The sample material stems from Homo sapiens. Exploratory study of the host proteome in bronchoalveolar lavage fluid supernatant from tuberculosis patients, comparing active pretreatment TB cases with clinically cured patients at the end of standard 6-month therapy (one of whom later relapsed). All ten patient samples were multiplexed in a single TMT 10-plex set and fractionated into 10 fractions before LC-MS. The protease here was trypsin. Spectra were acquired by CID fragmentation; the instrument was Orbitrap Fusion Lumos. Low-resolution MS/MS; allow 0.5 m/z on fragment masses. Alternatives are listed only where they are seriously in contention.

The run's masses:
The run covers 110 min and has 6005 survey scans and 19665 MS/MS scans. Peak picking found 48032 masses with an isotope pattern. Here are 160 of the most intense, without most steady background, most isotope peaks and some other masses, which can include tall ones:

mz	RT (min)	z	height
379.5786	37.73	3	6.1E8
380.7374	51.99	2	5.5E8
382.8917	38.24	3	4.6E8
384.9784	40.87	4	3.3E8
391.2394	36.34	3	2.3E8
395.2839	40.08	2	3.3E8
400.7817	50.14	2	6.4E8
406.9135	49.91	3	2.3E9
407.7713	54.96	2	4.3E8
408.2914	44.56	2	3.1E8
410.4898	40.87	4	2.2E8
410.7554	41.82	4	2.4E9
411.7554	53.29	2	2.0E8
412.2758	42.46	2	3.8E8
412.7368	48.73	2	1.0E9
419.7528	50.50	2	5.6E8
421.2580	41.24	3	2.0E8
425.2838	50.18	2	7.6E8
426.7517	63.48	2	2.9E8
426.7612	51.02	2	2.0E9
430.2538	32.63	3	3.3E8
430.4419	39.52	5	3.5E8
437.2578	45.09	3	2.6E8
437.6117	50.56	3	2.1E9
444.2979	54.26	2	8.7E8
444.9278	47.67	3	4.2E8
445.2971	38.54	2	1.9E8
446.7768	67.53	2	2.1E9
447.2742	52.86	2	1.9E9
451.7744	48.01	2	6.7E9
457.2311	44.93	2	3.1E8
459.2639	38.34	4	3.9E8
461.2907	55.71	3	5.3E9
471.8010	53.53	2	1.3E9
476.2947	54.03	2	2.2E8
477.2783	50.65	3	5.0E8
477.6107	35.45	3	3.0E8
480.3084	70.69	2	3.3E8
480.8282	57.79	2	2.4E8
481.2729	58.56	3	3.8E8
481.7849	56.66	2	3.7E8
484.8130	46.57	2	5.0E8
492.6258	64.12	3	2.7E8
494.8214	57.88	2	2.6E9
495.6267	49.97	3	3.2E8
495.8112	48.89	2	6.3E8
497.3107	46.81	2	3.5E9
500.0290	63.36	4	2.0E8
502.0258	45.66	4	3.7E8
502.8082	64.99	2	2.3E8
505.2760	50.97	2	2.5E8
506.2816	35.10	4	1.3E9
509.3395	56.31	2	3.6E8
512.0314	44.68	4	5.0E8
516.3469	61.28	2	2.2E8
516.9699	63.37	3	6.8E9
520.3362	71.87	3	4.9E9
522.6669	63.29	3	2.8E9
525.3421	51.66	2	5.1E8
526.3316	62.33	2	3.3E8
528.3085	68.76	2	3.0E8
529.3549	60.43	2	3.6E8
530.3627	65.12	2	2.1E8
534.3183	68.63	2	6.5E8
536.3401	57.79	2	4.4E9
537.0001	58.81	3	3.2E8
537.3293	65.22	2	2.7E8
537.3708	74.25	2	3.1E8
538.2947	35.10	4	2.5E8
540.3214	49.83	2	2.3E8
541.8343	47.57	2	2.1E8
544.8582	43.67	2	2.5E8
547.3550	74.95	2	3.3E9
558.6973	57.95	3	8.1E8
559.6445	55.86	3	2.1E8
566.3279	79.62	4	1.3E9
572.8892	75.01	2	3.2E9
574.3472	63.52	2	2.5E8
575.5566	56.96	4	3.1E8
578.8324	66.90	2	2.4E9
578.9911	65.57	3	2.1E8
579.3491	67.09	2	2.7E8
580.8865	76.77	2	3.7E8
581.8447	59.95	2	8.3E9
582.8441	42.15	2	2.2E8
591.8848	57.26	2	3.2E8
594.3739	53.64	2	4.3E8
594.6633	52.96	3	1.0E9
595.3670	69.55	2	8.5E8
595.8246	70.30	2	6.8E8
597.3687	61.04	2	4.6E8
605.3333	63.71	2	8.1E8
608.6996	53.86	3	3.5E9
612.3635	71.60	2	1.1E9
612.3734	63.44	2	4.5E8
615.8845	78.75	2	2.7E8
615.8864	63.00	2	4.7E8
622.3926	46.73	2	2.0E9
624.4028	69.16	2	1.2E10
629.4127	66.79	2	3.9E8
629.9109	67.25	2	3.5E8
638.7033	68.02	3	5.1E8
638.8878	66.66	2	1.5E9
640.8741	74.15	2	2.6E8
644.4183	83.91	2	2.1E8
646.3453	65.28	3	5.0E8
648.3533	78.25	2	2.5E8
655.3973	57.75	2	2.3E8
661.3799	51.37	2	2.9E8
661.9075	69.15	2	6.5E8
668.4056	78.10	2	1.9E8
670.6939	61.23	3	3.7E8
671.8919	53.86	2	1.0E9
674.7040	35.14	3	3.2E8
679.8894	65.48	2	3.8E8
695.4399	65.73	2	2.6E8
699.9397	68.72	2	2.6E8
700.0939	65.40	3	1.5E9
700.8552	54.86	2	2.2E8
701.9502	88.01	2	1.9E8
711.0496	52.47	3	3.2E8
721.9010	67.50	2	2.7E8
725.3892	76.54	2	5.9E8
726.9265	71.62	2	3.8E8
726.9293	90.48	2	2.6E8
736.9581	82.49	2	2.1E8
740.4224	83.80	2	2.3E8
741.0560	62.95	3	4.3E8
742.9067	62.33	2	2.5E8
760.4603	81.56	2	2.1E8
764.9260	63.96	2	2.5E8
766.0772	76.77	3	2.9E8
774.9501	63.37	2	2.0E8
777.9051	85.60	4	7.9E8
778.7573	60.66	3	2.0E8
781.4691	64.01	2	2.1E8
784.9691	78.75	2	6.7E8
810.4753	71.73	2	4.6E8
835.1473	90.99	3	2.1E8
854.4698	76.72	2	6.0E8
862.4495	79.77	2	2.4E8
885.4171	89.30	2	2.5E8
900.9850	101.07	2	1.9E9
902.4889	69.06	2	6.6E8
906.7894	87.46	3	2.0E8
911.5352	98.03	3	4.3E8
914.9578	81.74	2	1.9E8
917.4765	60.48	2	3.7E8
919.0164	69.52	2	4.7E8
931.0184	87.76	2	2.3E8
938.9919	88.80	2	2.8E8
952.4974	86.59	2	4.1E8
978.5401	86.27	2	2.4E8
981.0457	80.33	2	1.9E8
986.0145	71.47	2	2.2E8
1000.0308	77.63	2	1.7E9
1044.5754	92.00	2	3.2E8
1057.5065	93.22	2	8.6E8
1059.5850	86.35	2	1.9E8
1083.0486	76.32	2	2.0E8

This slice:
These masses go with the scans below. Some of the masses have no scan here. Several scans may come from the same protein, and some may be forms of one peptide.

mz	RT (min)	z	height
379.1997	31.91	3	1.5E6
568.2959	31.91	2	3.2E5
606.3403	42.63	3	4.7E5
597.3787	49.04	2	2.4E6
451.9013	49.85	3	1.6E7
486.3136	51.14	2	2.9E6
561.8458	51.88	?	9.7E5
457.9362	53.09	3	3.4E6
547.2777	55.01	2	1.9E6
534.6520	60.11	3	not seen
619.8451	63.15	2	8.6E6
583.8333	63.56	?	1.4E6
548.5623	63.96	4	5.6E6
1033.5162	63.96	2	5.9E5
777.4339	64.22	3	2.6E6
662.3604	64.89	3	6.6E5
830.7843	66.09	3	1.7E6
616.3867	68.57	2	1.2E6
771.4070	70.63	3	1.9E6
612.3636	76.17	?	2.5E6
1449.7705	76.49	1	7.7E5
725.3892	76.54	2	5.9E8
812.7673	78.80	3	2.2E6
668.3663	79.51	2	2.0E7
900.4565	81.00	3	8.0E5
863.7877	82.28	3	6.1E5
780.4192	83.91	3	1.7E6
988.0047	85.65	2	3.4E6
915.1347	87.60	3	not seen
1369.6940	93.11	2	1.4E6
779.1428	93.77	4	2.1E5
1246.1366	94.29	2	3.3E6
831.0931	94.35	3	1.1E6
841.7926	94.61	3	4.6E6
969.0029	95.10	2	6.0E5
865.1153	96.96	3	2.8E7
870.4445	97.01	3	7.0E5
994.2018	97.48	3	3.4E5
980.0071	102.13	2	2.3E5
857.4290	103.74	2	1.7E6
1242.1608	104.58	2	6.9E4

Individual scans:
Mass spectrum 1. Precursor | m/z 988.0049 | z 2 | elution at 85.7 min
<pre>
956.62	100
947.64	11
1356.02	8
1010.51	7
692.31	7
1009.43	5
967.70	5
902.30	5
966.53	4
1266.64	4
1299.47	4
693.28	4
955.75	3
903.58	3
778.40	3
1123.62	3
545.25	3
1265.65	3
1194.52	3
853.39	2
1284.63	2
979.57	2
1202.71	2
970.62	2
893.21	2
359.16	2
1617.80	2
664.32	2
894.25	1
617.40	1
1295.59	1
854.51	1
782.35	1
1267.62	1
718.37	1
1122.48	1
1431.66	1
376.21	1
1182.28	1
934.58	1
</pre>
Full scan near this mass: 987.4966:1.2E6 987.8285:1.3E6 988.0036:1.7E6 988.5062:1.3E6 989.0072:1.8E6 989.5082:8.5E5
Fragment assignments: [(376.21, "y1 +K(+229.16)"), (782.35, "y5"), (853.39, "y6 +A"), (966.53, "y7 +L"), (545.25, "b2 +(+229.16)-EW"), (692.31, "b3 +F"), (1009.43, "b5 +W(+15.99)D"), (1122.48, "b6 +L"), (1265.65, "y9-H2O"), (693.28, "b3 isotope"), (854.51, "y6 isotope")]
Candidate peptides: {"(+229.16)-EWFW(+15.99)DLATGTM(+15.99)K(+229.16)": "40%"}

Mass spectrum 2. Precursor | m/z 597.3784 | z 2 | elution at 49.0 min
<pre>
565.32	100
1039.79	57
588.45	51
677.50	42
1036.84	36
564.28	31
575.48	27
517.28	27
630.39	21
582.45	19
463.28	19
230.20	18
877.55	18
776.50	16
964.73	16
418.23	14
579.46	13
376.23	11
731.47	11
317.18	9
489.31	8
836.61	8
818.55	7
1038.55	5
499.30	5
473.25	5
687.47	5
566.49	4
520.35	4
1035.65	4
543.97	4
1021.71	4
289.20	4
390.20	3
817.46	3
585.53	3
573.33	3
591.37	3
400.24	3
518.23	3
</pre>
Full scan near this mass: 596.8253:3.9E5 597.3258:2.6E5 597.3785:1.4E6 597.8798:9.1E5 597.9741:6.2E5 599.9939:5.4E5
Fragment assignments: [(376.23, "y1 +K(+229.16)"), (463.28, "y2 +S"), (564.28, "y3 +T"), (677.50, "y4 +L"), (776.50, "y5 +V"), (877.55, "y6 +T"), (317.18, "b1 +(+229.16)-S"), (418.23, "b2 +T"), (517.28, "b3 +V"), (630.39, "b4 +L"), (731.47, "b5 +T"), (818.55, "b6 +S"), (400.24, "b2-H2O"), (499.30, "b3-H2O"), (289.20, "a1"), (390.20, "a2"), (489.31, "a3"), (588.45, "prec-H2O^2+"), (518.23, "b3 isotope")]
Candidate peptides: {"(+229.16)-STVLTSK(+229.16)": "99%"}

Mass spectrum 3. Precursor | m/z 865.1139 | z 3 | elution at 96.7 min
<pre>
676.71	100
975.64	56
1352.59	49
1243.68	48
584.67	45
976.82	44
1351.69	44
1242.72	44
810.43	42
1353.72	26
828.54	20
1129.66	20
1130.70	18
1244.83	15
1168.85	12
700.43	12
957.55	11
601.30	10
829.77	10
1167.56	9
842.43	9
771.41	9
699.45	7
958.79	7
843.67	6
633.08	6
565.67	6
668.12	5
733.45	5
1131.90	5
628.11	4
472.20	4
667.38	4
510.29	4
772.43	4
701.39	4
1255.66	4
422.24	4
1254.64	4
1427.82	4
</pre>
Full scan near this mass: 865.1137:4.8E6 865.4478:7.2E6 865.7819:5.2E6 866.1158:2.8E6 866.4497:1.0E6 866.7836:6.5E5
Fragment assignments: [(472.20, "y3 +C(+57.02)HR"), (601.30, "y4 +E"), (700.43, "y5 +V"), (771.41, "y6 +A"), (842.43, "y7 +A"), (1167.56, "y10 +PLD"), (584.67, "y10^2+"), (1254.64, "y11 +S"), (628.11, "y11^2+"), (1351.69, "y12 +P"), (676.71, "y12^2+"), (699.45, "b4"), (828.54, "b5 +E"), (975.64, "b6 +F"), (1129.66, "b8 +PG"), (1242.72, "b9 +I"), (667.38, "y12-H2O^2+"), (957.55, "y8 or b6-H2O"), (701.39, "y5 isotope"), (772.43, "y6 isotope"), (976.82, "b6 isotope")]
Candidate peptides: {"(+229.16)-LLQDEFPGIPSPLDAAVEC(+57.02)HR": "99%"}

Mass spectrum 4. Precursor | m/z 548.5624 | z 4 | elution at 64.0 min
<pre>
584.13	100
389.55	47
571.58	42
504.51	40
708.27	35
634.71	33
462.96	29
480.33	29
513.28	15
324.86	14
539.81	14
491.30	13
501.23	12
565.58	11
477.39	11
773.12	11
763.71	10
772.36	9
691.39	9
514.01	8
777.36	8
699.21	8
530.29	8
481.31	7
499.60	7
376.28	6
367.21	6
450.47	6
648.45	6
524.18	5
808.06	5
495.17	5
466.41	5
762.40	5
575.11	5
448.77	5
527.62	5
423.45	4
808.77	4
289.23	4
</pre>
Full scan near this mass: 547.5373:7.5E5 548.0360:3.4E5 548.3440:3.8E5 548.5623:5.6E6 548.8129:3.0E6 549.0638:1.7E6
Fragment assignments: [(376.28, "y1 +K(+229.16)"), (491.30, "y2 +D"), (691.39, "y4 +SL"), (762.40, "y5 +A"), (450.47, "y6^2+ +H"), (584.13, "y9^2+ +PAV"), (634.71, "y10^2+ +T"), (708.27, "y11^2+ +F"), (772.36, "y12^2+ +E"), (808.06, "y13^2+ +A"), (571.58, "y14^3+ +P"), (367.21, "b1 +(+229.16)-H"), (480.33, "b2 +L"), (289.23, "b3^2+ +P"), (648.45, "b4 +A"), (324.86, "b4^2+"), (777.36, "b5 +E"), (462.96, "b6^2+ +F"), (513.28, "b7^2+ +T"), (477.39, "b11^3+"), (501.23, "b12^3+ +A"), (389.55, "b5^2+ or y9^3+"), (481.31, "b2 isotope")]
Candidate peptides: {"(+229.16)-HLPAEFTPAVHASLDK(+229.16)": "99%"}

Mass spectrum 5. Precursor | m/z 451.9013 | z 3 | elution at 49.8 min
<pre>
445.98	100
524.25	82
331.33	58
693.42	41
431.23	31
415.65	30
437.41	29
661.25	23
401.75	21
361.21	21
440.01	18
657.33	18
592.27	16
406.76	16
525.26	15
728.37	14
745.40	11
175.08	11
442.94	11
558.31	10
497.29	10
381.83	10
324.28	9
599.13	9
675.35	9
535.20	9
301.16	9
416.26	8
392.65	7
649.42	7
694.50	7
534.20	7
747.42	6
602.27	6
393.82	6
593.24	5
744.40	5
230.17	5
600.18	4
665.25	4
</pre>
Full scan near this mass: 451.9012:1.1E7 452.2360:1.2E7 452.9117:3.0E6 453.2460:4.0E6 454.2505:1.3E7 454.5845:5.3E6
Fragment assignments: [(175.08, "y1 +R"), (361.21, "y2 +W"), (524.25, "y3 +Y"), (661.25, "y4 +H"), (331.33, "y4^2+"), (381.83, "y5^2+ +T"), (301.16, "b1 +(+229.16)-A"), (535.20, "b3 +FS"), (592.27, "b4 +G"), (693.42, "b5 +T"), (415.65, "b6^2+ +H"), (497.29, "b7^2+ +Y"), (744.40, "y5-H2O"), (675.35, "b5-H2O"), (406.76, "b6-H2O^2+"), (445.98, "prec-H2O^3+"), (525.26, "y3 isotope"), (593.24, "b4 isotope"), (694.50, "b5 isotope")]
Candidate peptides: {"(+229.16)-AFSGTHYWR": "99%"}

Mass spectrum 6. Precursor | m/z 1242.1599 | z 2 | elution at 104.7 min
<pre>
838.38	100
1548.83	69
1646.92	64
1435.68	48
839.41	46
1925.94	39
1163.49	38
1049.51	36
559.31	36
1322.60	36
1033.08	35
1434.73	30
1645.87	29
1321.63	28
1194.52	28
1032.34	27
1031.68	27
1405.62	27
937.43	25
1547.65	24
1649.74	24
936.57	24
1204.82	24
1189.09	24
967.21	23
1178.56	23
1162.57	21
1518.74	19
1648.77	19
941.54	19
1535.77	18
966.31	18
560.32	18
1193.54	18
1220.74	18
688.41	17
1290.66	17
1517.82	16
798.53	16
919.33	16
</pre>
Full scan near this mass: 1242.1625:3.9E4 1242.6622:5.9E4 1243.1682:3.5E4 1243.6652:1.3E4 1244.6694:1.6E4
Fragment assignments: [(838.38, "y6"), (966.31, "y7 +Q"), (1193.54, "y9 +NL"), (1321.63, "y10 +Q"), (1434.73, "y11 +I"), (1648.77, "y13 +TI"), (559.31, "b3 +(+229.16)-TLD"), (688.41, "b4 +E"), (936.57, "b6 +FT"), (1049.51, "b7 +I"), (1162.57, "b8 +I"), (1290.66, "b9 +Q"), (1517.82, "b11 +NL"), (1645.87, "b12 +Q"), (1031.68, "b7-H2O"), (839.41, "y6 isotope"), (1518.74, "b11 isotope"), (1649.74, "y13 isotope")]
Candidate peptides: {"(+229.16)-TLDEFTIIQNLQPQYQFR": "99%"}

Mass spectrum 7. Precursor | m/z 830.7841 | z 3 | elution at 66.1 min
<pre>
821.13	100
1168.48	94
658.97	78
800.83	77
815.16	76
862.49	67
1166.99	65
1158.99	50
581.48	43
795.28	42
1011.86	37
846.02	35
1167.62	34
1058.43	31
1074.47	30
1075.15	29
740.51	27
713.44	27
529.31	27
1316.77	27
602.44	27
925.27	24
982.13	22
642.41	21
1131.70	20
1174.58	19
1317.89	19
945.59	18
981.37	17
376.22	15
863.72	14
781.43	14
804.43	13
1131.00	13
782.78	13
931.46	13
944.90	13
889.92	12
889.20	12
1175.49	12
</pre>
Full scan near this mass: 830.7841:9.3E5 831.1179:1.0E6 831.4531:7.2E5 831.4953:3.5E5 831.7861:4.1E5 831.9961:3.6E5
Fragment assignments: [(376.22, "y3 +NSR"), (602.44, "y5 +PE"), (862.49, "y7 +PY"), (1316.77, "y9 +PK(+229.16)"), (658.97, "y9^2+"), (740.51, "y10^2+ +Y"), (846.02, "y12^2+ +PN"), (889.92, "y13^2+ +S"), (925.27, "y14^2+ +A"), (1074.47, "y17^2+ +GEI"), (529.31, "b3 +(+229.16)-IGE"), (642.41, "b4 +I"), (713.44, "b5 +A"), (1011.86, "b8 +SPN"), (1174.58, "b9 +Y"), (815.16, "b11^2+ +PK(+229.16)"), (944.90, "b13^2+ +PY"), (1058.43, "b15^2+ +PE"), (1158.99, "b17^2+ +NS"), (1175.49, "b9 isotope"), (1317.89, "y9 isotope")]
Candidate peptides: {"(+229.16)-IGEIASPNYPK(+229.16)PYPENSR": "99%"}

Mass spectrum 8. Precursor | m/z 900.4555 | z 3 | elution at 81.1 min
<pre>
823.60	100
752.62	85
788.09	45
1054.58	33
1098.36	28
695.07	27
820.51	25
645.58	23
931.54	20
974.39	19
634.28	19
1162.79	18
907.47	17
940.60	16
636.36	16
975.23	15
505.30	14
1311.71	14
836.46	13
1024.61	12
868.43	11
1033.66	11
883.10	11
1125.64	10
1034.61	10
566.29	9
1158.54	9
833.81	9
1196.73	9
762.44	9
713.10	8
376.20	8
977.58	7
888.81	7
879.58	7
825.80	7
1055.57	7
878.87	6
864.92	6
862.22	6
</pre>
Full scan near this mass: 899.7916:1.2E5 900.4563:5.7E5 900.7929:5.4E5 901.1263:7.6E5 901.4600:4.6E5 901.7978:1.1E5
Fragment assignments: [(376.20, "y1 +K(+229.16)"), (505.30, "y2 +E"), (634.28, "y3 +E"), (820.51, "y4 +W"), (907.47, "y5 +S"), (1054.58, "y6 +F"), (1125.64, "y7 +A"), (1196.73, "y8 +A"), (1311.71, "y9 +D"), (833.81, "y13^2+"), (862.22, "y14^2+ +G"), (974.39, "y16^2+ +PQ"), (977.58, "b6"), (645.58, "b10^2+"), (695.07, "b11^2+ +V"), (752.62, "b12^2+ +D"), (788.09, "b13^2+ +A"), (823.60, "b14^2+ +A"), (940.60, "b16^2+ +FS"), (1033.66, "b17^2+ +W"), (1098.36, "b18^2+ +E"), (1162.79, "b19^2+ +E"), (636.36, "b10-H2O^2+"), (931.54, "b16-H2O^2+"), (1024.61, "b17-H2O^2+"), (566.29, "b3 or b8^2+"), (1055.57, "y6 isotope")]
Candidate peptides: {"(+229.16)-AHQWPQGPSAVDAAFSWEEK(+229.16)": "99%"}

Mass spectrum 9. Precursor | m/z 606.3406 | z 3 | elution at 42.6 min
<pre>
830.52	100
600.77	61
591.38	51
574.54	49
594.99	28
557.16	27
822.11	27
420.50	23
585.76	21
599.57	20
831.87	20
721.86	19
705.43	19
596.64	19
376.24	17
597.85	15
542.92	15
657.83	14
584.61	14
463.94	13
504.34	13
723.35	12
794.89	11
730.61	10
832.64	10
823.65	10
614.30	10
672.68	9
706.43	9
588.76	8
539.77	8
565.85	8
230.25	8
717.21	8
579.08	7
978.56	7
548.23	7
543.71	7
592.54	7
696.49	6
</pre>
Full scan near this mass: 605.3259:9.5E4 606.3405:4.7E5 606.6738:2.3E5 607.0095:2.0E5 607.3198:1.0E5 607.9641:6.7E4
Fragment assignments: [(376.24, "y1 +K(+229.16)"), (504.34, "y2 +Q"), (591.38, "y3 +S"), (705.43, "y4 +N"), (978.56, "y6 +SW"), (420.50, "b6^2+"), (463.94, "b7^2+ +S"), (557.16, "b8^2+ +W"), (614.30, "b9^2+ +N"), (657.83, "b10^2+ +S"), (721.86, "b11^2+ +Q"), (600.77, "prec-H2O^3+"), (592.54, "y3 isotope"), (706.43, "y4 isotope")]
Candidate peptides: {"(+229.16)-GRPVAESWNSQK(+229.16)": "99%"}

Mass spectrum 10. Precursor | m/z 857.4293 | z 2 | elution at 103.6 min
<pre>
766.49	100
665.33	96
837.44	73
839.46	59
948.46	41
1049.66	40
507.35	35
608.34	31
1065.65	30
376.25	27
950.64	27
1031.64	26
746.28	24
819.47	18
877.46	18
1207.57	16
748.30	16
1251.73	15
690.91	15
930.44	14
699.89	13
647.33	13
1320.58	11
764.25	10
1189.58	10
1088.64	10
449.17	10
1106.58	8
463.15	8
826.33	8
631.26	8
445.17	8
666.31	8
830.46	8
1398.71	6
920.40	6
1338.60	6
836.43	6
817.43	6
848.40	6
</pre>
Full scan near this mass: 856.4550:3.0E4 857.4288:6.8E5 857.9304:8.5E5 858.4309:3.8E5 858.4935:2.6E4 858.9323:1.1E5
Fragment assignments: [(376.25, "y1 +K(+229.16)"), (507.35, "y2 +M"), (608.34, "y3 +T"), (665.33, "y4 +G"), (766.49, "y5 +T"), (837.44, "y6 +A"), (950.64, "y7 +L"), (1065.65, "y8 +D"), (1251.73, "y9 +W"), (1398.71, "y10 +F"), (699.89, "y10^2+"), (463.15, "b3 +EWF"), (764.25, "b5 +WD"), (877.46, "b6 +L"), (948.46, "b7 +A"), (1049.66, "b8 +T"), (1106.58, "b9 +G"), (1207.57, "b10 +T"), (1338.60, "b11 +M"), (647.33, "y4-H2O"), (819.47, "y6-H2O"), (690.91, "y10-H2O^2+"), (445.17, "b3-H2O"), (631.26, "b4-H2O"), (746.28, "b5-H2O"), (930.44, "b7-H2O"), (1031.64, "b8-H2O"), (1088.64, "b9-H2O"), (1189.58, "b10-H2O"), (1320.58, "b11-H2O"), (920.40, "a7"), (848.40, "prec-H2O^2+"), (666.31, "y4 isotope")]
Candidate peptides: {"EWFWDLATGTMK(+229.16)": "99%"}

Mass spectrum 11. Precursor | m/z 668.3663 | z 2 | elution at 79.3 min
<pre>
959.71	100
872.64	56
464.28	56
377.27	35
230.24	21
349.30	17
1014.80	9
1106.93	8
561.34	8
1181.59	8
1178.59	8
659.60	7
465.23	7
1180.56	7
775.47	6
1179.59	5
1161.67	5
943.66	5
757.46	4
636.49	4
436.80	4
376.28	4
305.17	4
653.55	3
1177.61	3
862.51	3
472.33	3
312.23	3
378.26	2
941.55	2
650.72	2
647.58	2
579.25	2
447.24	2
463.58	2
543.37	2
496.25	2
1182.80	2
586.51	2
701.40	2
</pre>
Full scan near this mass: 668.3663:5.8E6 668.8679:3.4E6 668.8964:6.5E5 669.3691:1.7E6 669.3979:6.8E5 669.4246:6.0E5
Fragment assignments: [(464.28, "y4"), (579.25, "y5 +D"), (775.47, "y7 +PV"), (862.51, "y8 +S"), (959.71, "y9 +P"), (377.27, "b1 +(+229.16)-F"), (561.34, "b3 +PS"), (872.64, "b6 +PVD"), (943.66, "b7 +A"), (1161.67, "b9 +AF"), (305.17, "y2-NH3"), (376.28, "y3-NH3"), (447.24, "y4-NH3"), (941.55, "y9-H2O"), (543.37, "b3-H2O"), (349.30, "a1"), (659.60, "prec-H2O^2+"), (378.26, "b1 isotope"), (465.23, "y4 isotope")]
Candidate peptides: {"(+229.16)-FPSPVDAAFR": "99%"}

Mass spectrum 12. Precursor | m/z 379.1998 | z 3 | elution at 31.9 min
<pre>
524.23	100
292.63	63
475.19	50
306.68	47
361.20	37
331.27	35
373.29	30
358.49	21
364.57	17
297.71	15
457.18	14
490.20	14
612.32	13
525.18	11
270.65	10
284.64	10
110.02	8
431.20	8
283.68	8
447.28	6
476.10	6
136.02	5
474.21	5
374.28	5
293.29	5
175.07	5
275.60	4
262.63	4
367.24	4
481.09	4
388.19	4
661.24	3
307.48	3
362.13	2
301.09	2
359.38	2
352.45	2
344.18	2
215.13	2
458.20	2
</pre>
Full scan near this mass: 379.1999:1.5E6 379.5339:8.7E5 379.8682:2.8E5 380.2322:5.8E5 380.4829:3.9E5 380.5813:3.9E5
Against scan 5, the neutral mass is about 218.10 Da lighter. Recurring here: that scan's y1, y2, y3, y4 and y4^2+. Moved by the same mass, divided by the ion's charge: that scan's b5 to 475.19 (b3 here), b6^2+ to 306.68 (b4^2+ here), b7^2+ to 388.19 (b5^2+ here).
Fragment assignments: [(175.07, "y1 +R"), (361.20, "y2 +W"), (524.23, "y3 +Y"), (262.63, "y3^2+"), (661.24, "y4 +H"), (331.27, "y4^2+"), (475.19, "b3 +(+229.16)-SGT"), (612.32, "b4 +H"), (306.68, "b4^2+"), (388.19, "b5^2+ +Y"), (457.18, "b3-H2O"), (297.71, "b4-H2O^2+"), (447.28, "a3"), (373.29, "prec-H2O^3+"), (110.02, "imm(H)"), (136.02, "imm(Y)"), (362.13, "y2 isotope"), (458.20, "b3-H2O isotope"), (476.10, "b3 isotope"), (525.18, "y3 isotope")]
Candidate peptides: {"(+229.16)-SGTHYWR": "99%"}

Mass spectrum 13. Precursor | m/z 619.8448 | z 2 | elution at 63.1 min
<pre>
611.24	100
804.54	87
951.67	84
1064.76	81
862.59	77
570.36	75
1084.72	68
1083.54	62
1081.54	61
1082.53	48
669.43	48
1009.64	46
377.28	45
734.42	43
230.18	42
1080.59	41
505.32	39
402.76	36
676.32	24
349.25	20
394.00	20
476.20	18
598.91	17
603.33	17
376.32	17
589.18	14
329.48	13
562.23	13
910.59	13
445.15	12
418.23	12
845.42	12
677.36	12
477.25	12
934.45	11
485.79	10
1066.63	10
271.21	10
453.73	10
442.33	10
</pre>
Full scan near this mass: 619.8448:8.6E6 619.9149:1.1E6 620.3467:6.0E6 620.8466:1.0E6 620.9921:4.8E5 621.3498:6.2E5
Fragment assignments: [(734.42, "y6"), (862.59, "y7 +Q"), (377.28, "b1 +(+229.16)-F"), (505.32, "b2 +Q"), (562.23, "b3 +G"), (676.32, "b4 +N"), (804.54, "b5 +Q"), (951.67, "b6 +F"), (1064.76, "b7 +L"), (271.21, "y2-NH3"), (418.23, "y3-NH3"), (845.42, "y7-NH3"), (934.45, "b6-NH3"), (349.25, "a1"), (611.24, "prec-H2O^2+")]
Candidate peptides: {"(+229.16)-FQGNQFLR": "99%"}

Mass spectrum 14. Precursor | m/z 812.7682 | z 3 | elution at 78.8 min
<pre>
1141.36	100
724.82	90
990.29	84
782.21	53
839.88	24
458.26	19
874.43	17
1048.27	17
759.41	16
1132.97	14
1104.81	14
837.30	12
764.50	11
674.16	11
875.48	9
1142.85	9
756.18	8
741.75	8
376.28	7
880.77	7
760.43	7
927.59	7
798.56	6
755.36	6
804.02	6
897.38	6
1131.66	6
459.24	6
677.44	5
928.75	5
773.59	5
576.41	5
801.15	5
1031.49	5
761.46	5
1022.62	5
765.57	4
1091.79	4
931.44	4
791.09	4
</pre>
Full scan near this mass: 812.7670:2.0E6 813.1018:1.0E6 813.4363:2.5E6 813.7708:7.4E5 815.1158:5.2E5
Fragment assignments: [(376.28, "y1 +K(+229.16)"), (576.41, "y3 +SL"), (677.44, "y4 +T"), (764.50, "y5 +S"), (927.59, "y6 +Y"), (724.82, "y8^2+ +K(+229.16)Y"), (782.21, "y9^2+ +D"), (839.88, "y10^2+ +D"), (990.29, "y12^2+ +WD"), (458.26, "b2 +(+229.16)-ID"), (759.41, "b4 +WD"), (874.43, "b5 +D"), (674.16, "b7^2+ +DK(+229.16)"), (755.36, "b8^2+ +Y"), (837.30, "b9^2+ +Y"), (459.24, "b2 isotope"), (760.43, "b4 isotope"), (765.57, "y5 isotope"), (875.48, "b5 isotope"), (928.75, "y6 isotope")]
Candidate peptides: {"(+229.16)-IDWDDDK(+229.16)YYSTSLK(+229.16)": "99%"}

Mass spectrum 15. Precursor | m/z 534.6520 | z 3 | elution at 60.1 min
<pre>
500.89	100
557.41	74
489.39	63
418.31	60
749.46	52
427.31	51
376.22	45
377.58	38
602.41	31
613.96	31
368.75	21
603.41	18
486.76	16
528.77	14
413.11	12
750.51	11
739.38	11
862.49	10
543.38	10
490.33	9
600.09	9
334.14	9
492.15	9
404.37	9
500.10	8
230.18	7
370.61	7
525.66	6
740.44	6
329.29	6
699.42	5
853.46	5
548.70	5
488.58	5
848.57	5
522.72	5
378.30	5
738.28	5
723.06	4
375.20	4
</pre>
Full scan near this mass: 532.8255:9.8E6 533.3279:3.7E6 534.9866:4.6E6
Fragment assignments: [(376.22, "y1 +K(+229.16)"), (489.39, "y2 +I"), (602.41, "y3 +L"), (749.46, "y4 +F"), (375.20, "y4^2+"), (848.57, "y5 +V"), (525.66, "y7^2+ +NS"), (334.14, "b4^2+"), (377.58, "b5^2+ +S"), (853.46, "b6 +V"), (427.31, "b6^2+"), (500.89, "b7^2+ +F"), (557.41, "b8^2+ +L"), (613.96, "b9^2+ +I"), (368.75, "b5-H2O^2+"), (418.31, "b6-H2O^2+"), (492.15, "b7-H2O^2+ or b7-NH3^2+"), (528.77, "prec-H2O^3+"), (490.33, "y2 isotope"), (750.51, "y4 isotope")]
Candidate peptides: {"(+229.16)-Q(+0.98)GHNSVFLIK(+229.16)": "55%", "(+229.16)-QGHN(+0.98)SVFLIK(+229.16)": "45%"}

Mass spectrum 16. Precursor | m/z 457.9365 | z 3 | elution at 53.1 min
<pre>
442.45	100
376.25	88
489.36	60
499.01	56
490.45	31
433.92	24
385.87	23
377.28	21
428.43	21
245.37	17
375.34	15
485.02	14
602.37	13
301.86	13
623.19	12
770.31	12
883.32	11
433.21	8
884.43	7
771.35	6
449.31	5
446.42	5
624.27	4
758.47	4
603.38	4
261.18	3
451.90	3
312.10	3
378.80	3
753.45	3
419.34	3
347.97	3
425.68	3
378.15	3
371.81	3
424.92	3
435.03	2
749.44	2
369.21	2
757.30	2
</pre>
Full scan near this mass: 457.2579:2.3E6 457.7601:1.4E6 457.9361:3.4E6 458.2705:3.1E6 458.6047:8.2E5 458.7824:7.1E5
Fragment assignments: [(376.25, "y1 +K(+229.16)"), (489.36, "y2 +I"), (245.37, "y2^2+"), (602.37, "y3 +L"), (301.86, "y3^2+"), (749.44, "y4 +F"), (375.34, "y4^2+"), (424.92, "y5^2+ +V"), (623.19, "b6"), (312.10, "b6^2+"), (770.31, "b7 +F"), (385.87, "b7^2+"), (883.32, "b8 +L"), (442.45, "b8^2+"), (499.01, "b9^2+ +I"), (433.21, "b8-H2O^2+"), (377.28, "y1 isotope"), (603.38, "y3 isotope"), (624.27, "b6 isotope"), (771.35, "b7 isotope"), (884.43, "b8 isotope")]
Candidate peptides: {"QGHNSVFLIK(+229.16)": "99%"}

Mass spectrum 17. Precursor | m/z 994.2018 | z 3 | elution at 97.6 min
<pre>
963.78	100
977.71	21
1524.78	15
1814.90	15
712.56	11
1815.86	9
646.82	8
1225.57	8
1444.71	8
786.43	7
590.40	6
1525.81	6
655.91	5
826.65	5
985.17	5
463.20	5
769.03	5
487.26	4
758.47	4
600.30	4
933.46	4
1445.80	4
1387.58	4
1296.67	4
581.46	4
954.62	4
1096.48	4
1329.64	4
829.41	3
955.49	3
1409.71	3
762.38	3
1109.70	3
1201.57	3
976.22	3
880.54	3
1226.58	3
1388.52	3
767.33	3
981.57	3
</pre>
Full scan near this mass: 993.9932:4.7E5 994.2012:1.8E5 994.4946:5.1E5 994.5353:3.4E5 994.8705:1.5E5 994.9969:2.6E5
Fragment assignments: [(767.33, "y4"), (880.54, "y5 +L"), (981.57, "y6 +T"), (1109.70, "y7 +Q"), (1329.64, "y9 +GY"), (1444.71, "y10 +N(+0.98)"), (655.91, "b10^2+"), (712.56, "b11^2+ +L"), (769.03, "b12^2+ +L"), (826.65, "b13^2+ +N(+0.98)"), (963.78, "y6-H2O"), (977.71, "y15-H2O^2+"), (1225.57, "y19-H2O^2+"), (646.82, "b10-H2O^2+"), (1445.80, "y10 isotope")]
Candidate peptides: {"(+229.16)-IGLEEHTSTLLLN(+0.98)GYQTLEDFK(+229.16)": "90%"}

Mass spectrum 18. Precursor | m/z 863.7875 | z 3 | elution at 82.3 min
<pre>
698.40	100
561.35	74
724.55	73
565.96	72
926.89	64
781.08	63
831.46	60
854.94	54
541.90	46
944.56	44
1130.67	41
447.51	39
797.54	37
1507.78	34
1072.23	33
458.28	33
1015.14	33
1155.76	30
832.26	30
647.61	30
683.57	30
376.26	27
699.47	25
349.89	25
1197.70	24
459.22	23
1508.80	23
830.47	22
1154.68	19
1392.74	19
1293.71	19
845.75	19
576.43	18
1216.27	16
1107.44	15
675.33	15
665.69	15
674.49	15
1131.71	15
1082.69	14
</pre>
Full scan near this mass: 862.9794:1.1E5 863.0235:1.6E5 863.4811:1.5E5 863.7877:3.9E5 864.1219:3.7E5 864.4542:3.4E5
Fragment assignments: [(376.26, "y1 +K(+229.16)"), (447.51, "y2 +A"), (561.35, "y3 +N"), (698.40, "y4 +H"), (349.89, "y4^2+"), (797.54, "y5 +V"), (1082.69, "y8 +GVE"), (541.90, "y8^2+"), (1197.70, "y9 +D"), (683.57, "b4"), (830.47, "b5 +F"), (944.56, "b6 +N"), (1130.67, "b7 +W"), (1293.71, "b8 +Y"), (647.61, "b8^2+"), (1392.74, "b9 +V"), (1507.78, "b10 +D"), (1015.14, "b15^2+"), (1072.23, "b16^2+ +N"), (1107.44, "b17^2+ +A"), (699.47, "y4 isotope"), (1131.71, "b7 isotope"), (1508.80, "b10 isotope")]
Candidate peptides: {"(+229.16)-PEVQFNWYVDGVEVHNAK(+229.16)": "99%"}

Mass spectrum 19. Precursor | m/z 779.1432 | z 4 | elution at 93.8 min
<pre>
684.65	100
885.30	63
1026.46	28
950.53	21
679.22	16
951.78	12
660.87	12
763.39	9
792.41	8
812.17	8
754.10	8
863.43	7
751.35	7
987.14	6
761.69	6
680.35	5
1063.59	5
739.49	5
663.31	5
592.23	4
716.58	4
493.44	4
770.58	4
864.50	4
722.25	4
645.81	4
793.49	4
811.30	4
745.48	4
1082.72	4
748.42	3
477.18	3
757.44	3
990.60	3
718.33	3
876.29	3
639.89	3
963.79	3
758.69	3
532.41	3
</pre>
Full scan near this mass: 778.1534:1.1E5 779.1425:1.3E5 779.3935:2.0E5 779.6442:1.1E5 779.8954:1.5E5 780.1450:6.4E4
Fragment assignments: [(477.18, "y4"), (592.23, "y5 +D"), (679.22, "y6 +S"), (792.41, "y7 +L"), (863.43, "y8 +A"), (950.53, "y9 +S"), (1063.59, "y10 +L"), (885.30, "b15^2+"), (990.60, "b17^2+ +PN"), (1026.46, "b18^2+ +A"), (1082.72, "b19^2+ +L"), (680.35, "y6 isotope"), (793.49, "y7 isotope"), (864.50, "y8 isotope")]
Candidate peptides: {"(+229.16)-VADALTNAVAHVDDM(+15.99)PNALSALSDLHAH": "80%"}

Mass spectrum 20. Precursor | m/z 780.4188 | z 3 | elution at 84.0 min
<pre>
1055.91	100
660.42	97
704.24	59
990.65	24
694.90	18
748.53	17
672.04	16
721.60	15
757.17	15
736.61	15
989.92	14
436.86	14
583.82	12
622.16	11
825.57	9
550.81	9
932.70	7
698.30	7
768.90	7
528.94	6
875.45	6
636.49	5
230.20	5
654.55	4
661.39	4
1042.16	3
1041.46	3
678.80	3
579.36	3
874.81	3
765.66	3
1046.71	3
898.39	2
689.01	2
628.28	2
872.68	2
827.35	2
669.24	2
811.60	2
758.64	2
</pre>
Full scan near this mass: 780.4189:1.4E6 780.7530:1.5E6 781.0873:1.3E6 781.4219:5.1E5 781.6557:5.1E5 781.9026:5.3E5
Fragment assignments: [(230.20, "y2 +PN"), (898.39, "y8"), (872.68, "b4"), (436.86, "b4^2+"), (528.94, "b6^2+ +AL"), (579.36, "b7^2+ +T"), (636.49, "b8^2+ +N"), (672.04, "b9^2+ +A"), (721.60, "b10^2+ +V"), (757.17, "b11^2+ +A"), (825.57, "b12^2+ +H"), (550.81, "b12^3+"), (583.82, "b13^3+ +V"), (932.70, "b14^2+ +D"), (622.16, "b14^3+"), (989.92, "b15^2+ +D"), (660.42, "b15^3+"), (1055.91, "b16^2+ +M"), (704.24, "b16^3+"), (736.61, "b17^3+ +P"), (1046.71, "b16-H2O^2+")]
Candidate peptides: {"(+229.16)-K(+229.16)VADALTNAVAHVDDMPN": "99%"}

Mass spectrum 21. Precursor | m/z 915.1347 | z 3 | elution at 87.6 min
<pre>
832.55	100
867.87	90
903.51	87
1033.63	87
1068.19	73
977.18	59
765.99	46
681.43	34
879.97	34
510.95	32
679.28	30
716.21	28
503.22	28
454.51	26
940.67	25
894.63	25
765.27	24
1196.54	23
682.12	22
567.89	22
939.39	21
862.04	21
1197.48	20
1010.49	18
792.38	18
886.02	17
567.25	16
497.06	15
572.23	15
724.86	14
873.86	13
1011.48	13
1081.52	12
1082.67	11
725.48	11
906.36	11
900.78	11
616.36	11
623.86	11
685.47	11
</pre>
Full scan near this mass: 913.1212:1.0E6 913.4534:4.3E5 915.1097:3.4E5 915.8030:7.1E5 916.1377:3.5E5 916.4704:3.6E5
Fragment assignments: [(679.28, "y6"), (792.38, "y7 +I"), (939.39, "y8 +F"), (1010.49, "y9 +A"), (1081.52, "y10 +A"), (1196.54, "y11 +D"), (616.36, "b4"), (454.51, "b7^2+ +PHG"), (510.95, "b8^2+ +I"), (567.25, "b9^2+ +I"), (623.86, "b10^2+ +L"), (681.43, "b11^2+ +D"), (724.86, "b12^2+ +S"), (867.87, "b15^2+ +VDA"), (1011.48, "y9 isotope"), (1197.48, "y11 isotope")]
Candidate peptides: {"(+229.16)-EVGTPHGIILDSVDAAFIC(+57.02)P(+15.99)GSSR": "70%"}

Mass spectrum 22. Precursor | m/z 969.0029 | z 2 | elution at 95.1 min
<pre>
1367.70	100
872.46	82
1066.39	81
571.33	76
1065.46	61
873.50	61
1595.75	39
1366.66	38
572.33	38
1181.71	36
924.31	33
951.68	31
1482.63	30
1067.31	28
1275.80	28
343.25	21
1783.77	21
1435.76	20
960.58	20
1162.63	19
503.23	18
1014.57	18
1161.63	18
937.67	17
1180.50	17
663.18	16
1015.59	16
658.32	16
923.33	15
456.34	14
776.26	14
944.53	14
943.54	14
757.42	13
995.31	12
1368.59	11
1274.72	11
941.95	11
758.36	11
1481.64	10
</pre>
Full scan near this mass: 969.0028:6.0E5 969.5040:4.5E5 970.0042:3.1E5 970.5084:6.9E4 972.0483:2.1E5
Fragment assignments: [(503.23, "y5"), (663.18, "y6 +C(+57.02)"), (776.26, "y7 +I"), (923.33, "y8 +F"), (1065.46, "y10 +AA"), (1180.50, "y11 +D"), (1366.66, "y13 +SV"), (1481.64, "y14 +D"), (343.25, "b1 +(+229.16)-I"), (456.34, "b2 +L"), (571.33, "b3 +D"), (658.32, "b4 +S"), (757.42, "b5 +V"), (872.46, "b6 +D"), (943.54, "b7 +A"), (1014.57, "b8 +A"), (1161.63, "b9 +F"), (1274.72, "b10 +I"), (572.33, "b3 isotope")]
Candidate peptides: {"(+229.16)-ILDSVDAAFIC(+57.02)PGSSR": "99%"}

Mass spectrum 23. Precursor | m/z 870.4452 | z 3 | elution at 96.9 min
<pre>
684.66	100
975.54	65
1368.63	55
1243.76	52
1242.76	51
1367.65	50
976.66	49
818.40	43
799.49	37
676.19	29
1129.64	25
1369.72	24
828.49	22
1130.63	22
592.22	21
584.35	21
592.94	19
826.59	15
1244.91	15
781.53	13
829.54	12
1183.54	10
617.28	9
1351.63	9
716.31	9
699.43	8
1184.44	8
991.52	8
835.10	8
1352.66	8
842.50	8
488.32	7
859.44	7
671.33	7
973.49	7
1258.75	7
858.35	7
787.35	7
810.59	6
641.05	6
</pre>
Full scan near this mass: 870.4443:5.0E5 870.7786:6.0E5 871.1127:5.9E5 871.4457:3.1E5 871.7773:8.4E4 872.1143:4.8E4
Relative to scan 3, the neutral mass is about 15.99 Da heavier. The peaks in common include scan 3's b4, b5, b6, b8 and b9. Moved by the same mass: that scan's y3 to 488.32, y4 to 617.28, y5 to 716.31, y6 to 787.35, y7 to 858.35.
Fragment assignments: [(488.32, "y3 +C(+57.02)H(+15.99)R"), (617.28, "y4 +E"), (716.31, "y5 +V"), (787.35, "y6 +A"), (858.35, "y7 +A"), (973.49, "y8 +D"), (1183.54, "y10 +PL"), (592.22, "y10^2+"), (1367.65, "y12 +PS"), (684.66, "y12^2+"), (818.40, "y15^2+ +PGI"), (676.19, "y18^3+ +DEF"), (584.35, "b3 +(+229.16)-LLQ"), (699.43, "b4 +D"), (828.49, "b5 +E"), (975.54, "b6 +F"), (1129.64, "b8 +PG"), (1242.76, "b9 +I"), (829.54, "b5 isotope"), (976.66, "b6 isotope"), (1130.63, "b8 isotope"), (1184.44, "y10 isotope")]
Candidate peptides: {"(+229.16)-LLQDEFPGIPSPLDAAVEC(+57.02)H(+15.99)R": "70%"}

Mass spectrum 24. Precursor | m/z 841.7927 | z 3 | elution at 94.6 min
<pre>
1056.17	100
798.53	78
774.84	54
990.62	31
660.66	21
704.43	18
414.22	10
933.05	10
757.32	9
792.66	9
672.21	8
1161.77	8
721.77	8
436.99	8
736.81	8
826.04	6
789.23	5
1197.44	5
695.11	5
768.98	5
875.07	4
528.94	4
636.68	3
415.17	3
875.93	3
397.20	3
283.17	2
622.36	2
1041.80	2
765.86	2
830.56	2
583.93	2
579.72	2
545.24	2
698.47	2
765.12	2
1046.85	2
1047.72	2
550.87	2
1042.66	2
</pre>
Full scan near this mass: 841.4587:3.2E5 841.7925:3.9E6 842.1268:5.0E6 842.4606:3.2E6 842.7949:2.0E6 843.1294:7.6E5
Compared with scan 20, this peptide measures about 184.12 Da heavier. The peaks in common include that scan's b4^2+, b6^2+, b9^2+, b15^3+ and b16^3+. Shifted by that mass: that scan's y2 to 414.22 (y4 here).
Fragment assignments: [(414.22, "y4"), (545.24, "y5 +M"), (436.99, "b4^2+"), (528.94, "b6^2+ +AL"), (672.21, "b9^2+ +TNA"), (660.66, "b15^3+"), (704.43, "b16^3+ +M"), (798.53, "b19^3+ +PNA"), (397.20, "y4-NH3"), (774.84, "b18^3+ or y7"), (415.17, "y4 isotope")]
Candidate peptides: {"(+229.16)-K(+229.16)VADALTNAVAHVDDMPNAL": "99%"}

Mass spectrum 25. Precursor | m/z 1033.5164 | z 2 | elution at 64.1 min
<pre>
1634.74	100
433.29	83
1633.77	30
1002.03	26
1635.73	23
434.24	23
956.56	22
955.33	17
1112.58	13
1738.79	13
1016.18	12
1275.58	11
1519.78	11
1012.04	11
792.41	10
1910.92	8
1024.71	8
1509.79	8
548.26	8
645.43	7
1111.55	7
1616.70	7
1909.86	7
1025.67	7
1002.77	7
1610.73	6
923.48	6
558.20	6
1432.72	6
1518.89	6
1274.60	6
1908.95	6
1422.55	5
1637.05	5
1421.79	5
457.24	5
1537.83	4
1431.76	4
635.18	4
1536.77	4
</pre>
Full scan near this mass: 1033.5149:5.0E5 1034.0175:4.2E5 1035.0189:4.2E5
Fragment assignments: [(433.29, "y2 +GK(+229.16)"), (548.26, "y3 +N(+0.98)"), (923.48, "y6 +C(+57.02)QS"), (1111.55, "y8 +ST"), (1274.60, "y9 +Y"), (1421.79, "y10 +F"), (457.24, "b3 +(+229.16)-VGA"), (645.43, "b5 +TS"), (792.41, "b6 +F"), (955.33, "b7 +Y"), (1431.76, "b11"), (1518.89, "b12 +S"), (1633.77, "b13 +N(+0.98)"), (1616.70, "b13-NH3"), (1275.58, "a10"), (434.24, "y2 isotope")]
Candidate peptides: {"(+229.16)-VGATSFYSTC(+57.02)QSN(+0.98)GK(+229.16)": "99%"}

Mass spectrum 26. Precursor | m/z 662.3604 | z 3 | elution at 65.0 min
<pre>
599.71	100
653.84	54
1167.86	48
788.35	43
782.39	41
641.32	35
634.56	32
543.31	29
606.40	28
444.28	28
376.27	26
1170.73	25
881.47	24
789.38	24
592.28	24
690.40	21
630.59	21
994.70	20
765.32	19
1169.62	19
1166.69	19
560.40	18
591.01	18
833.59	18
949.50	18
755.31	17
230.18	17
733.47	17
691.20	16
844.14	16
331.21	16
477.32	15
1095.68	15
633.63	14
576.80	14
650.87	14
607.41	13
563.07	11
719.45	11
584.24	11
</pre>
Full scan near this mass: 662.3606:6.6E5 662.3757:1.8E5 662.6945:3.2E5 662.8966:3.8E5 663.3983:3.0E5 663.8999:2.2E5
Fragment assignments: [(376.27, "y1 +K(+229.16)"), (477.32, "y2 +T"), (606.40, "y3 +E"), (719.45, "y4 +I"), (833.59, "y5 +N"), (599.71, "y9^2+"), (584.24, "b3 +(+229.16)-C(+57.02)GH"), (641.32, "b4 +G"), (788.35, "b5 +F"), (576.80, "b9^2+"), (690.40, "b11^2+ +NI"), (755.31, "b12^2+ +E"), (607.41, "y3 isotope"), (789.38, "b5 isotope")]
Candidate peptides: {"(+229.16)-C(+57.02)GHGFPGPLNIETK(+229.16)": "99%"}

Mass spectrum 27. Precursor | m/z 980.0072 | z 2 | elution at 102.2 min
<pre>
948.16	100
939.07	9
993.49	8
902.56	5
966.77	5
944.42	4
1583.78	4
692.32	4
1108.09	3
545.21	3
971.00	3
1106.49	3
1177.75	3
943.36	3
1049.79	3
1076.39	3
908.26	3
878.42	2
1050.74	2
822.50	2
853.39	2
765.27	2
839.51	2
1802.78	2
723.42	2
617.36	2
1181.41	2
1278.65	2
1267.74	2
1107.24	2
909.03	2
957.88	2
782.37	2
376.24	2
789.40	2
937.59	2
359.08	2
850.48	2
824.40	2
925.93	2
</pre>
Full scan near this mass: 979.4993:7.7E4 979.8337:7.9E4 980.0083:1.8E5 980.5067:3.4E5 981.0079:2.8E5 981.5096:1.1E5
Fragment assignments: [(376.24, "y1 +K(+229.16)"), (782.37, "y5"), (853.39, "y6 +A"), (966.77, "y7 +L"), (545.21, "b2 +(+229.16)-EW"), (692.32, "b3 +F"), (878.42, "b4 +W"), (993.49, "b5 +D"), (1106.49, "b6 +L"), (1177.75, "b7 +A"), (1278.65, "b8 +T"), (765.27, "y5-NH3"), (971.00, "prec-H2O^2+")]
Candidate peptides: {"(+229.16)-EWFWDLATGTM(+15.99)K(+229.16)": "99%"}

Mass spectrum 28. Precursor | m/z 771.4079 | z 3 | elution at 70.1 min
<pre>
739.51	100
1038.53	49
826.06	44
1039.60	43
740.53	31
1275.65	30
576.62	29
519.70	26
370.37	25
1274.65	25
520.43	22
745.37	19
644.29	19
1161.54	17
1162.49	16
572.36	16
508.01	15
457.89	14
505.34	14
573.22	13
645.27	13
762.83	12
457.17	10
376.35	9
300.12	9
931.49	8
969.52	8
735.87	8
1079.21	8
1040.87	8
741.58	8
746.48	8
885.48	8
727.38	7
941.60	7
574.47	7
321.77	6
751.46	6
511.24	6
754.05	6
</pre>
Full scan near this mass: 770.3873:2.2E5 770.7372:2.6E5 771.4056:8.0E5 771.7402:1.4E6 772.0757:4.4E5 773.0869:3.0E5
Fragment assignments: [(376.35, "y1 +K(+229.16)"), (505.34, "y2 +E"), (321.77, "y3^2+ +H"), (739.51, "y4 +P"), (370.37, "y4^2+"), (941.60, "y5 +W(+15.99)"), (1038.53, "y6 +P"), (519.70, "y6^2+"), (576.62, "y7^2+ +L"), (644.29, "b5"), (745.37, "b6 +T"), (931.49, "b7 +W"), (1161.54, "b9 +TE"), (1274.65, "b10 +L"), (826.06, "y11-H2O^2+"), (727.38, "b6-H2O"), (508.01, "b8-H2O^2+"), (572.36, "b9-H2O^2+"), (740.53, "y4 isotope"), (746.48, "b6 isotope")]
Candidate peptides: {"(+229.16)-SGAQATWTELPW(+15.99)PHEK(+229.16)": "70%"}

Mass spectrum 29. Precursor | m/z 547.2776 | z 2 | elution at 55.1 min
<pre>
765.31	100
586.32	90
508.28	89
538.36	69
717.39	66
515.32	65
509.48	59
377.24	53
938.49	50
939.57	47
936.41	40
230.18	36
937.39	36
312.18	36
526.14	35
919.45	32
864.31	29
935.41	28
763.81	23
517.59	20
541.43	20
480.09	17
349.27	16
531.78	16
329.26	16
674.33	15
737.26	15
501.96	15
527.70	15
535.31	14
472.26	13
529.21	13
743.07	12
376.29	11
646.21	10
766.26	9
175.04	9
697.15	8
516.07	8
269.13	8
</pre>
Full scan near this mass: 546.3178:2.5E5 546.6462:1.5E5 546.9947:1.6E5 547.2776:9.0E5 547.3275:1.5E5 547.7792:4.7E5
Fragment assignments: [(175.04, "y1 +R"), (329.26, "y3 +PG"), (586.32, "y5 +PC(+57.02)"), (717.39, "y6 +M"), (377.24, "b1 +(+229.16)-F"), (508.28, "b2 +M"), (765.31, "b4 +PC(+57.02)"), (919.45, "b6 +PG"), (312.18, "y3-NH3"), (472.26, "y4-NH3"), (349.27, "a1"), (538.36, "prec-H2O^2+"), (766.26, "b4 isotope")]
Candidate peptides: {"(+229.16)-FMPC(+57.02)PGR": "90%"}

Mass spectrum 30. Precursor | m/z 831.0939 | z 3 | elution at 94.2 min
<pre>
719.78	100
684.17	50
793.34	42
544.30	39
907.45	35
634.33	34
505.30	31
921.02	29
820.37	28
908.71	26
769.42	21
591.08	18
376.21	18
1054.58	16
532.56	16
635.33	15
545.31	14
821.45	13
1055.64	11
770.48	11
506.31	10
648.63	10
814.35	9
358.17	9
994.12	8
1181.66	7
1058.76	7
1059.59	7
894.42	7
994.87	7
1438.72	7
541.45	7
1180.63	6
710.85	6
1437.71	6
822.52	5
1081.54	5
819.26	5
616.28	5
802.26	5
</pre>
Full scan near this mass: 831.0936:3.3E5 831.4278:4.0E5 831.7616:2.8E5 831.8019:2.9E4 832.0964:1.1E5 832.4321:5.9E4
Relative to scan 8, the neutral mass is about 208.08 Da lighter. Recurring here: that scan's y1, y2, y3, y4, y5 and y6. Moved by the same mass, divided by the ion's charge: scan 8's b6 to 769.42 (b4 here), b10^2+ to 541.45 (b8^2+ here), b11^2+ to 591.08 (b9^2+ here), b12^2+ to 648.63 (b10^2+ here), b13^2+ to 684.17 (b11^2+ here).
Fragment assignments: [(376.21, "y1 +K(+229.16)"), (505.30, "y2 +E"), (634.33, "y3 +E"), (820.37, "y4 +W"), (907.45, "y5 +S"), (1054.58, "y6 +F"), (358.17, "b1 +(+229.16)-Q"), (544.30, "b2 +W"), (769.42, "b4 +PQ"), (1081.54, "b8"), (541.45, "b8^2+"), (1180.63, "b9 +V"), (591.08, "b9^2+"), (648.63, "b10^2+ +D"), (684.17, "b11^2+ +A"), (1437.71, "b12 +A"), (719.78, "b12^2+"), (793.34, "b13^2+ +F"), (994.12, "b16^2+ +SWE"), (616.28, "y3-H2O"), (506.31, "y2 isotope"), (545.31, "b2 isotope"), (635.33, "y3 isotope"), (770.48, "b4 isotope"), (821.45, "y4 isotope"), (1055.64, "y6 isotope")]
Candidate peptides: {"(+229.16)-QWPQGPSAVDAAFSWEEK(+229.16)": "99%"}

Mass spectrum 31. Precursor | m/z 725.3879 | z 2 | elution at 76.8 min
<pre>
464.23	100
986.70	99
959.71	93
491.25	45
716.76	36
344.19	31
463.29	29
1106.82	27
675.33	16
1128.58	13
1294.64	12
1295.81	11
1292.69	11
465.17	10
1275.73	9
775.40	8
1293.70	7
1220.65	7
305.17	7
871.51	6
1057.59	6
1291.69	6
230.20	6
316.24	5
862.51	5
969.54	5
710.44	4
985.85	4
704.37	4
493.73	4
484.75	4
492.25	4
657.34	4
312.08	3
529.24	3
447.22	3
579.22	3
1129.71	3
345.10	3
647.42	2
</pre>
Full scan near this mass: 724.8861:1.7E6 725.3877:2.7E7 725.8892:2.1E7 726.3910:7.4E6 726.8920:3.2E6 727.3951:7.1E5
Against scan 11, this peptide measures about 114.04 Da heavier. The peaks in common include that scan's y4, y5, y7, y8 and y9. Shifted by that mass: that scan's b1 to 491.25 (b2 here), b3 to 675.33 (b4 here), b6 to 986.70 (b7 here), b7 to 1057.59 (b8 here), b9 to 1275.73 (b10 here).
Fragment assignments: [(464.23, "y4"), (579.22, "y5 +D"), (775.40, "y7 +PV"), (862.51, "y8 +S"), (959.71, "y9 +P"), (344.19, "b1 +(+229.16)-N"), (491.25, "b2 +F"), (675.33, "b4 +PS"), (871.51, "b6 +PV"), (986.70, "b7 +D"), (1057.59, "b8 +A"), (1128.58, "b9 +A"), (1275.73, "b10 +F"), (305.17, "y2-NH3"), (447.22, "y4-NH3"), (657.34, "b4-H2O"), (969.54, "b7-NH3"), (316.24, "a1"), (463.29, "a2"), (647.42, "a4"), (716.76, "prec-H2O^2+"), (465.17, "y4 isotope"), (492.25, "b2 isotope"), (1129.71, "b9 isotope")]
Candidate peptides: {"(+229.16)-NFPSPVDAAFR": "99%"}

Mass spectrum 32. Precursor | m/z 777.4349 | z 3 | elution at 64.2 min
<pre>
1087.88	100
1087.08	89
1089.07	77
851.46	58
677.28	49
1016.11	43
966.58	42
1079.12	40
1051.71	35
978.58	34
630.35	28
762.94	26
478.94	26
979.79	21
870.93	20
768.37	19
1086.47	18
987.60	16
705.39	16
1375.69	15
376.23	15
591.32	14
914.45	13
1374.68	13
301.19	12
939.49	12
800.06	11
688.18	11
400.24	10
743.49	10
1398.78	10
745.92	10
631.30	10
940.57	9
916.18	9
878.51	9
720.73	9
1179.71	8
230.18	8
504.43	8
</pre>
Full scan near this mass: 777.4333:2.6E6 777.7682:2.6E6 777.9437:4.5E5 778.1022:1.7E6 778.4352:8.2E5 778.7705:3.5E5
Relative to scan 9, the neutral mass is about 513.28 Da heavier. Shared peaks include that scan's y1, y2, y3, y4 and y6. Moved by the same mass, divided by the ion's charge: scan 9's b7^2+ to 720.73 (b12^2+ here), b9^2+ to 870.93 (b14^2+ here), b10^2+ to 914.45 (b15^2+ here).
Fragment assignments: [(376.23, "y1 +K(+229.16)"), (504.43, "y2 +Q"), (591.32, "y3 +S"), (705.39, "y4 +N"), (978.58, "y6 +SW"), (1374.68, "y10"), (688.18, "y10^2+"), (851.46, "y13^2+ +LGR"), (301.19, "b1 +(+229.16)-A"), (400.24, "b2 +V"), (630.35, "b4 +TE"), (743.49, "b5 +L"), (478.94, "b7^2+ +GR"), (720.73, "b12^2+"), (870.93, "b14^2+ +WN"), (914.45, "b15^2+ +S"), (939.49, "b7-NH3"), (677.28, "b11^2+ or y16^3+"), (631.30, "b4 isotope")]
Candidate peptides: {"(+229.16)-AVTELGRPVAESWNSQK(+229.16)": "99%"}

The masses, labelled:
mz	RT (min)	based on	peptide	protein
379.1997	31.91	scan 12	(+229.16)-SGTHYWR	HPX
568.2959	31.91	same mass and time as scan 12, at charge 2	(+229.16)-SGTHYWR	HPX
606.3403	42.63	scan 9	(+229.16)-GRPVAESWNSQK(+229.16)	HLA-DRB3
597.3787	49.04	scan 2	(+229.16)-STVLTSK(+229.16)	HBA1 (or a close relative)
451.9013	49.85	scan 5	(+229.16)-AFSGTHYWR	HPX
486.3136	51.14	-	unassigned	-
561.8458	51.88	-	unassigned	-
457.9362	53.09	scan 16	QGHNSVFLIK(+229.16)	HPX
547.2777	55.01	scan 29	(+229.16)-FMPC(+57.02)PGR	HPX
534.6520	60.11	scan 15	(+229.16)-Q(+0.98)GHNSVFLIK(+229.16) (site uncertain)	HPX
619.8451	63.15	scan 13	(+229.16)-FQGNQFLR	HPX
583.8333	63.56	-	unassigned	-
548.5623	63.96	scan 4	(+229.16)-HLPAEFTPAVHASLDK(+229.16)	HBA1 (or a close relative)
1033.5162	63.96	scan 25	(+229.16)-VGATSFYSTC(+57.02)QSN(+0.98)GK(+229.16)	C1S
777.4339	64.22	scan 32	(+229.16)-AVTELGRPVAESWNSQK(+229.16)	HLA-DRB3
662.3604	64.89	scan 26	(+229.16)-C(+57.02)GHGFPGPLNIETK(+229.16)	C1S
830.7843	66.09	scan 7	(+229.16)-IGEIASPNYPK(+229.16)PYPENSR	C1S
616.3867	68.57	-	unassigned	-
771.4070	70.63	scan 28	(+229.16)-SGAQATWTELPW(+15.99)PHEK(+229.16) (uncertain)	HPX, if the peptide is right
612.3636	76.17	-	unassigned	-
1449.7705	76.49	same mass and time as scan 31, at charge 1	(+229.16)-NFPSPVDAAFR	HPX
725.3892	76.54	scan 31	(+229.16)-NFPSPVDAAFR	HPX
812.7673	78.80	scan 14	(+229.16)-IDWDDDK(+229.16)YYSTSLK(+229.16)	IGHV2-70
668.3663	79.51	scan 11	(+229.16)-FPSPVDAAFR	HPX
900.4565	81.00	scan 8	(+229.16)-AHQWPQGPSAVDAAFSWEEK(+229.16)	HPX
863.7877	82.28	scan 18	(+229.16)-PEVQFNWYVDGVEVHNAK(+229.16)	IGHG2 (or a close relative)
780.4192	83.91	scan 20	(+229.16)-K(+229.16)VADALTNAVAHVDDMPN	HBA1 (or a close relative)
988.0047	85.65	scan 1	(+229.16)-EWFW(+15.99)DLATGTM(+15.99)K(+229.16) (only a guess)	HPX, if the peptide is right
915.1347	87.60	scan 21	(+229.16)-EVGTPHGIILDSVDAAFIC(+57.02)P(+15.99)GSSR (uncertain)	HPX, if the peptide is right
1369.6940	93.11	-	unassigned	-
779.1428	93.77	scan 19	(+229.16)-VADALTNAVAHVDDM(+15.99)PNALSALSDLHAH (uncertain)	HBA1 (or a close relative), if the peptide is right
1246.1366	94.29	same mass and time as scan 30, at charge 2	(+229.16)-QWPQGPSAVDAAFSWEEK(+229.16)	HPX
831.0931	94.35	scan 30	(+229.16)-QWPQGPSAVDAAFSWEEK(+229.16)	HPX
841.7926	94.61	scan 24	(+229.16)-K(+229.16)VADALTNAVAHVDDMPNAL	HBA1 (or a close relative)
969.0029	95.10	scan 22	(+229.16)-ILDSVDAAFIC(+57.02)PGSSR	HPX
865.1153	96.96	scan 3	(+229.16)-LLQDEFPGIPSPLDAAVEC(+57.02)HR	HPX
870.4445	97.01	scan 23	(+229.16)-LLQDEFPGIPSPLDAAVEC(+57.02)H(+15.99)R (uncertain)	HPX, if the peptide is right
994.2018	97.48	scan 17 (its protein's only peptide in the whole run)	(+229.16)-IGLEEHTSTLLLN(+0.98)GYQTLEDFK(+229.16)	SASH3 (rests on one peptide)
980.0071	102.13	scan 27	(+229.16)-EWFWDLATGTM(+15.99)K(+229.16)	HPX
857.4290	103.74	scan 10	EWFWDLATGTMK(+229.16)	HPX
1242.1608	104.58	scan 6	(+229.16)-TLDEFTIIQNLQPQYQFR	C1R

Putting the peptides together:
- Scans 2, 4, 20 and 24: 4 peptides of Hemoglobin subunit alpha (HBA1, P69905). These scans cover residues 62-81, 113-128 and 134-140 of its 142 residues. Scan 19 may belong here too.
- Scans 3, 5, 8, 10, 11, 12, 13, 15, 16, 22, 27, 29, 30 and 31: 12 peptides of Hemopexin (HPX, P02790). These scans cover residues 92-112, 131-151, 167-178, 201-208, 228-234, 276-284, 298-317 and 356-371 of its 462 residues. Scans 1, 21, 23 and 28 may belong here too.
- Scans 7, 25 and 26: 3 peptides of Complement C1s subcomponent (C1S, P09871). These scans cover residues 184-201, 251-264 and 332-346 of its 688 residues.
- Scans 9 and 32: 2 peptides of HLA class II histocompatibility antigen, DR beta 3 chain (HLA-DRB3, P79483). These scans cover residues 78-94 of its 266 residues.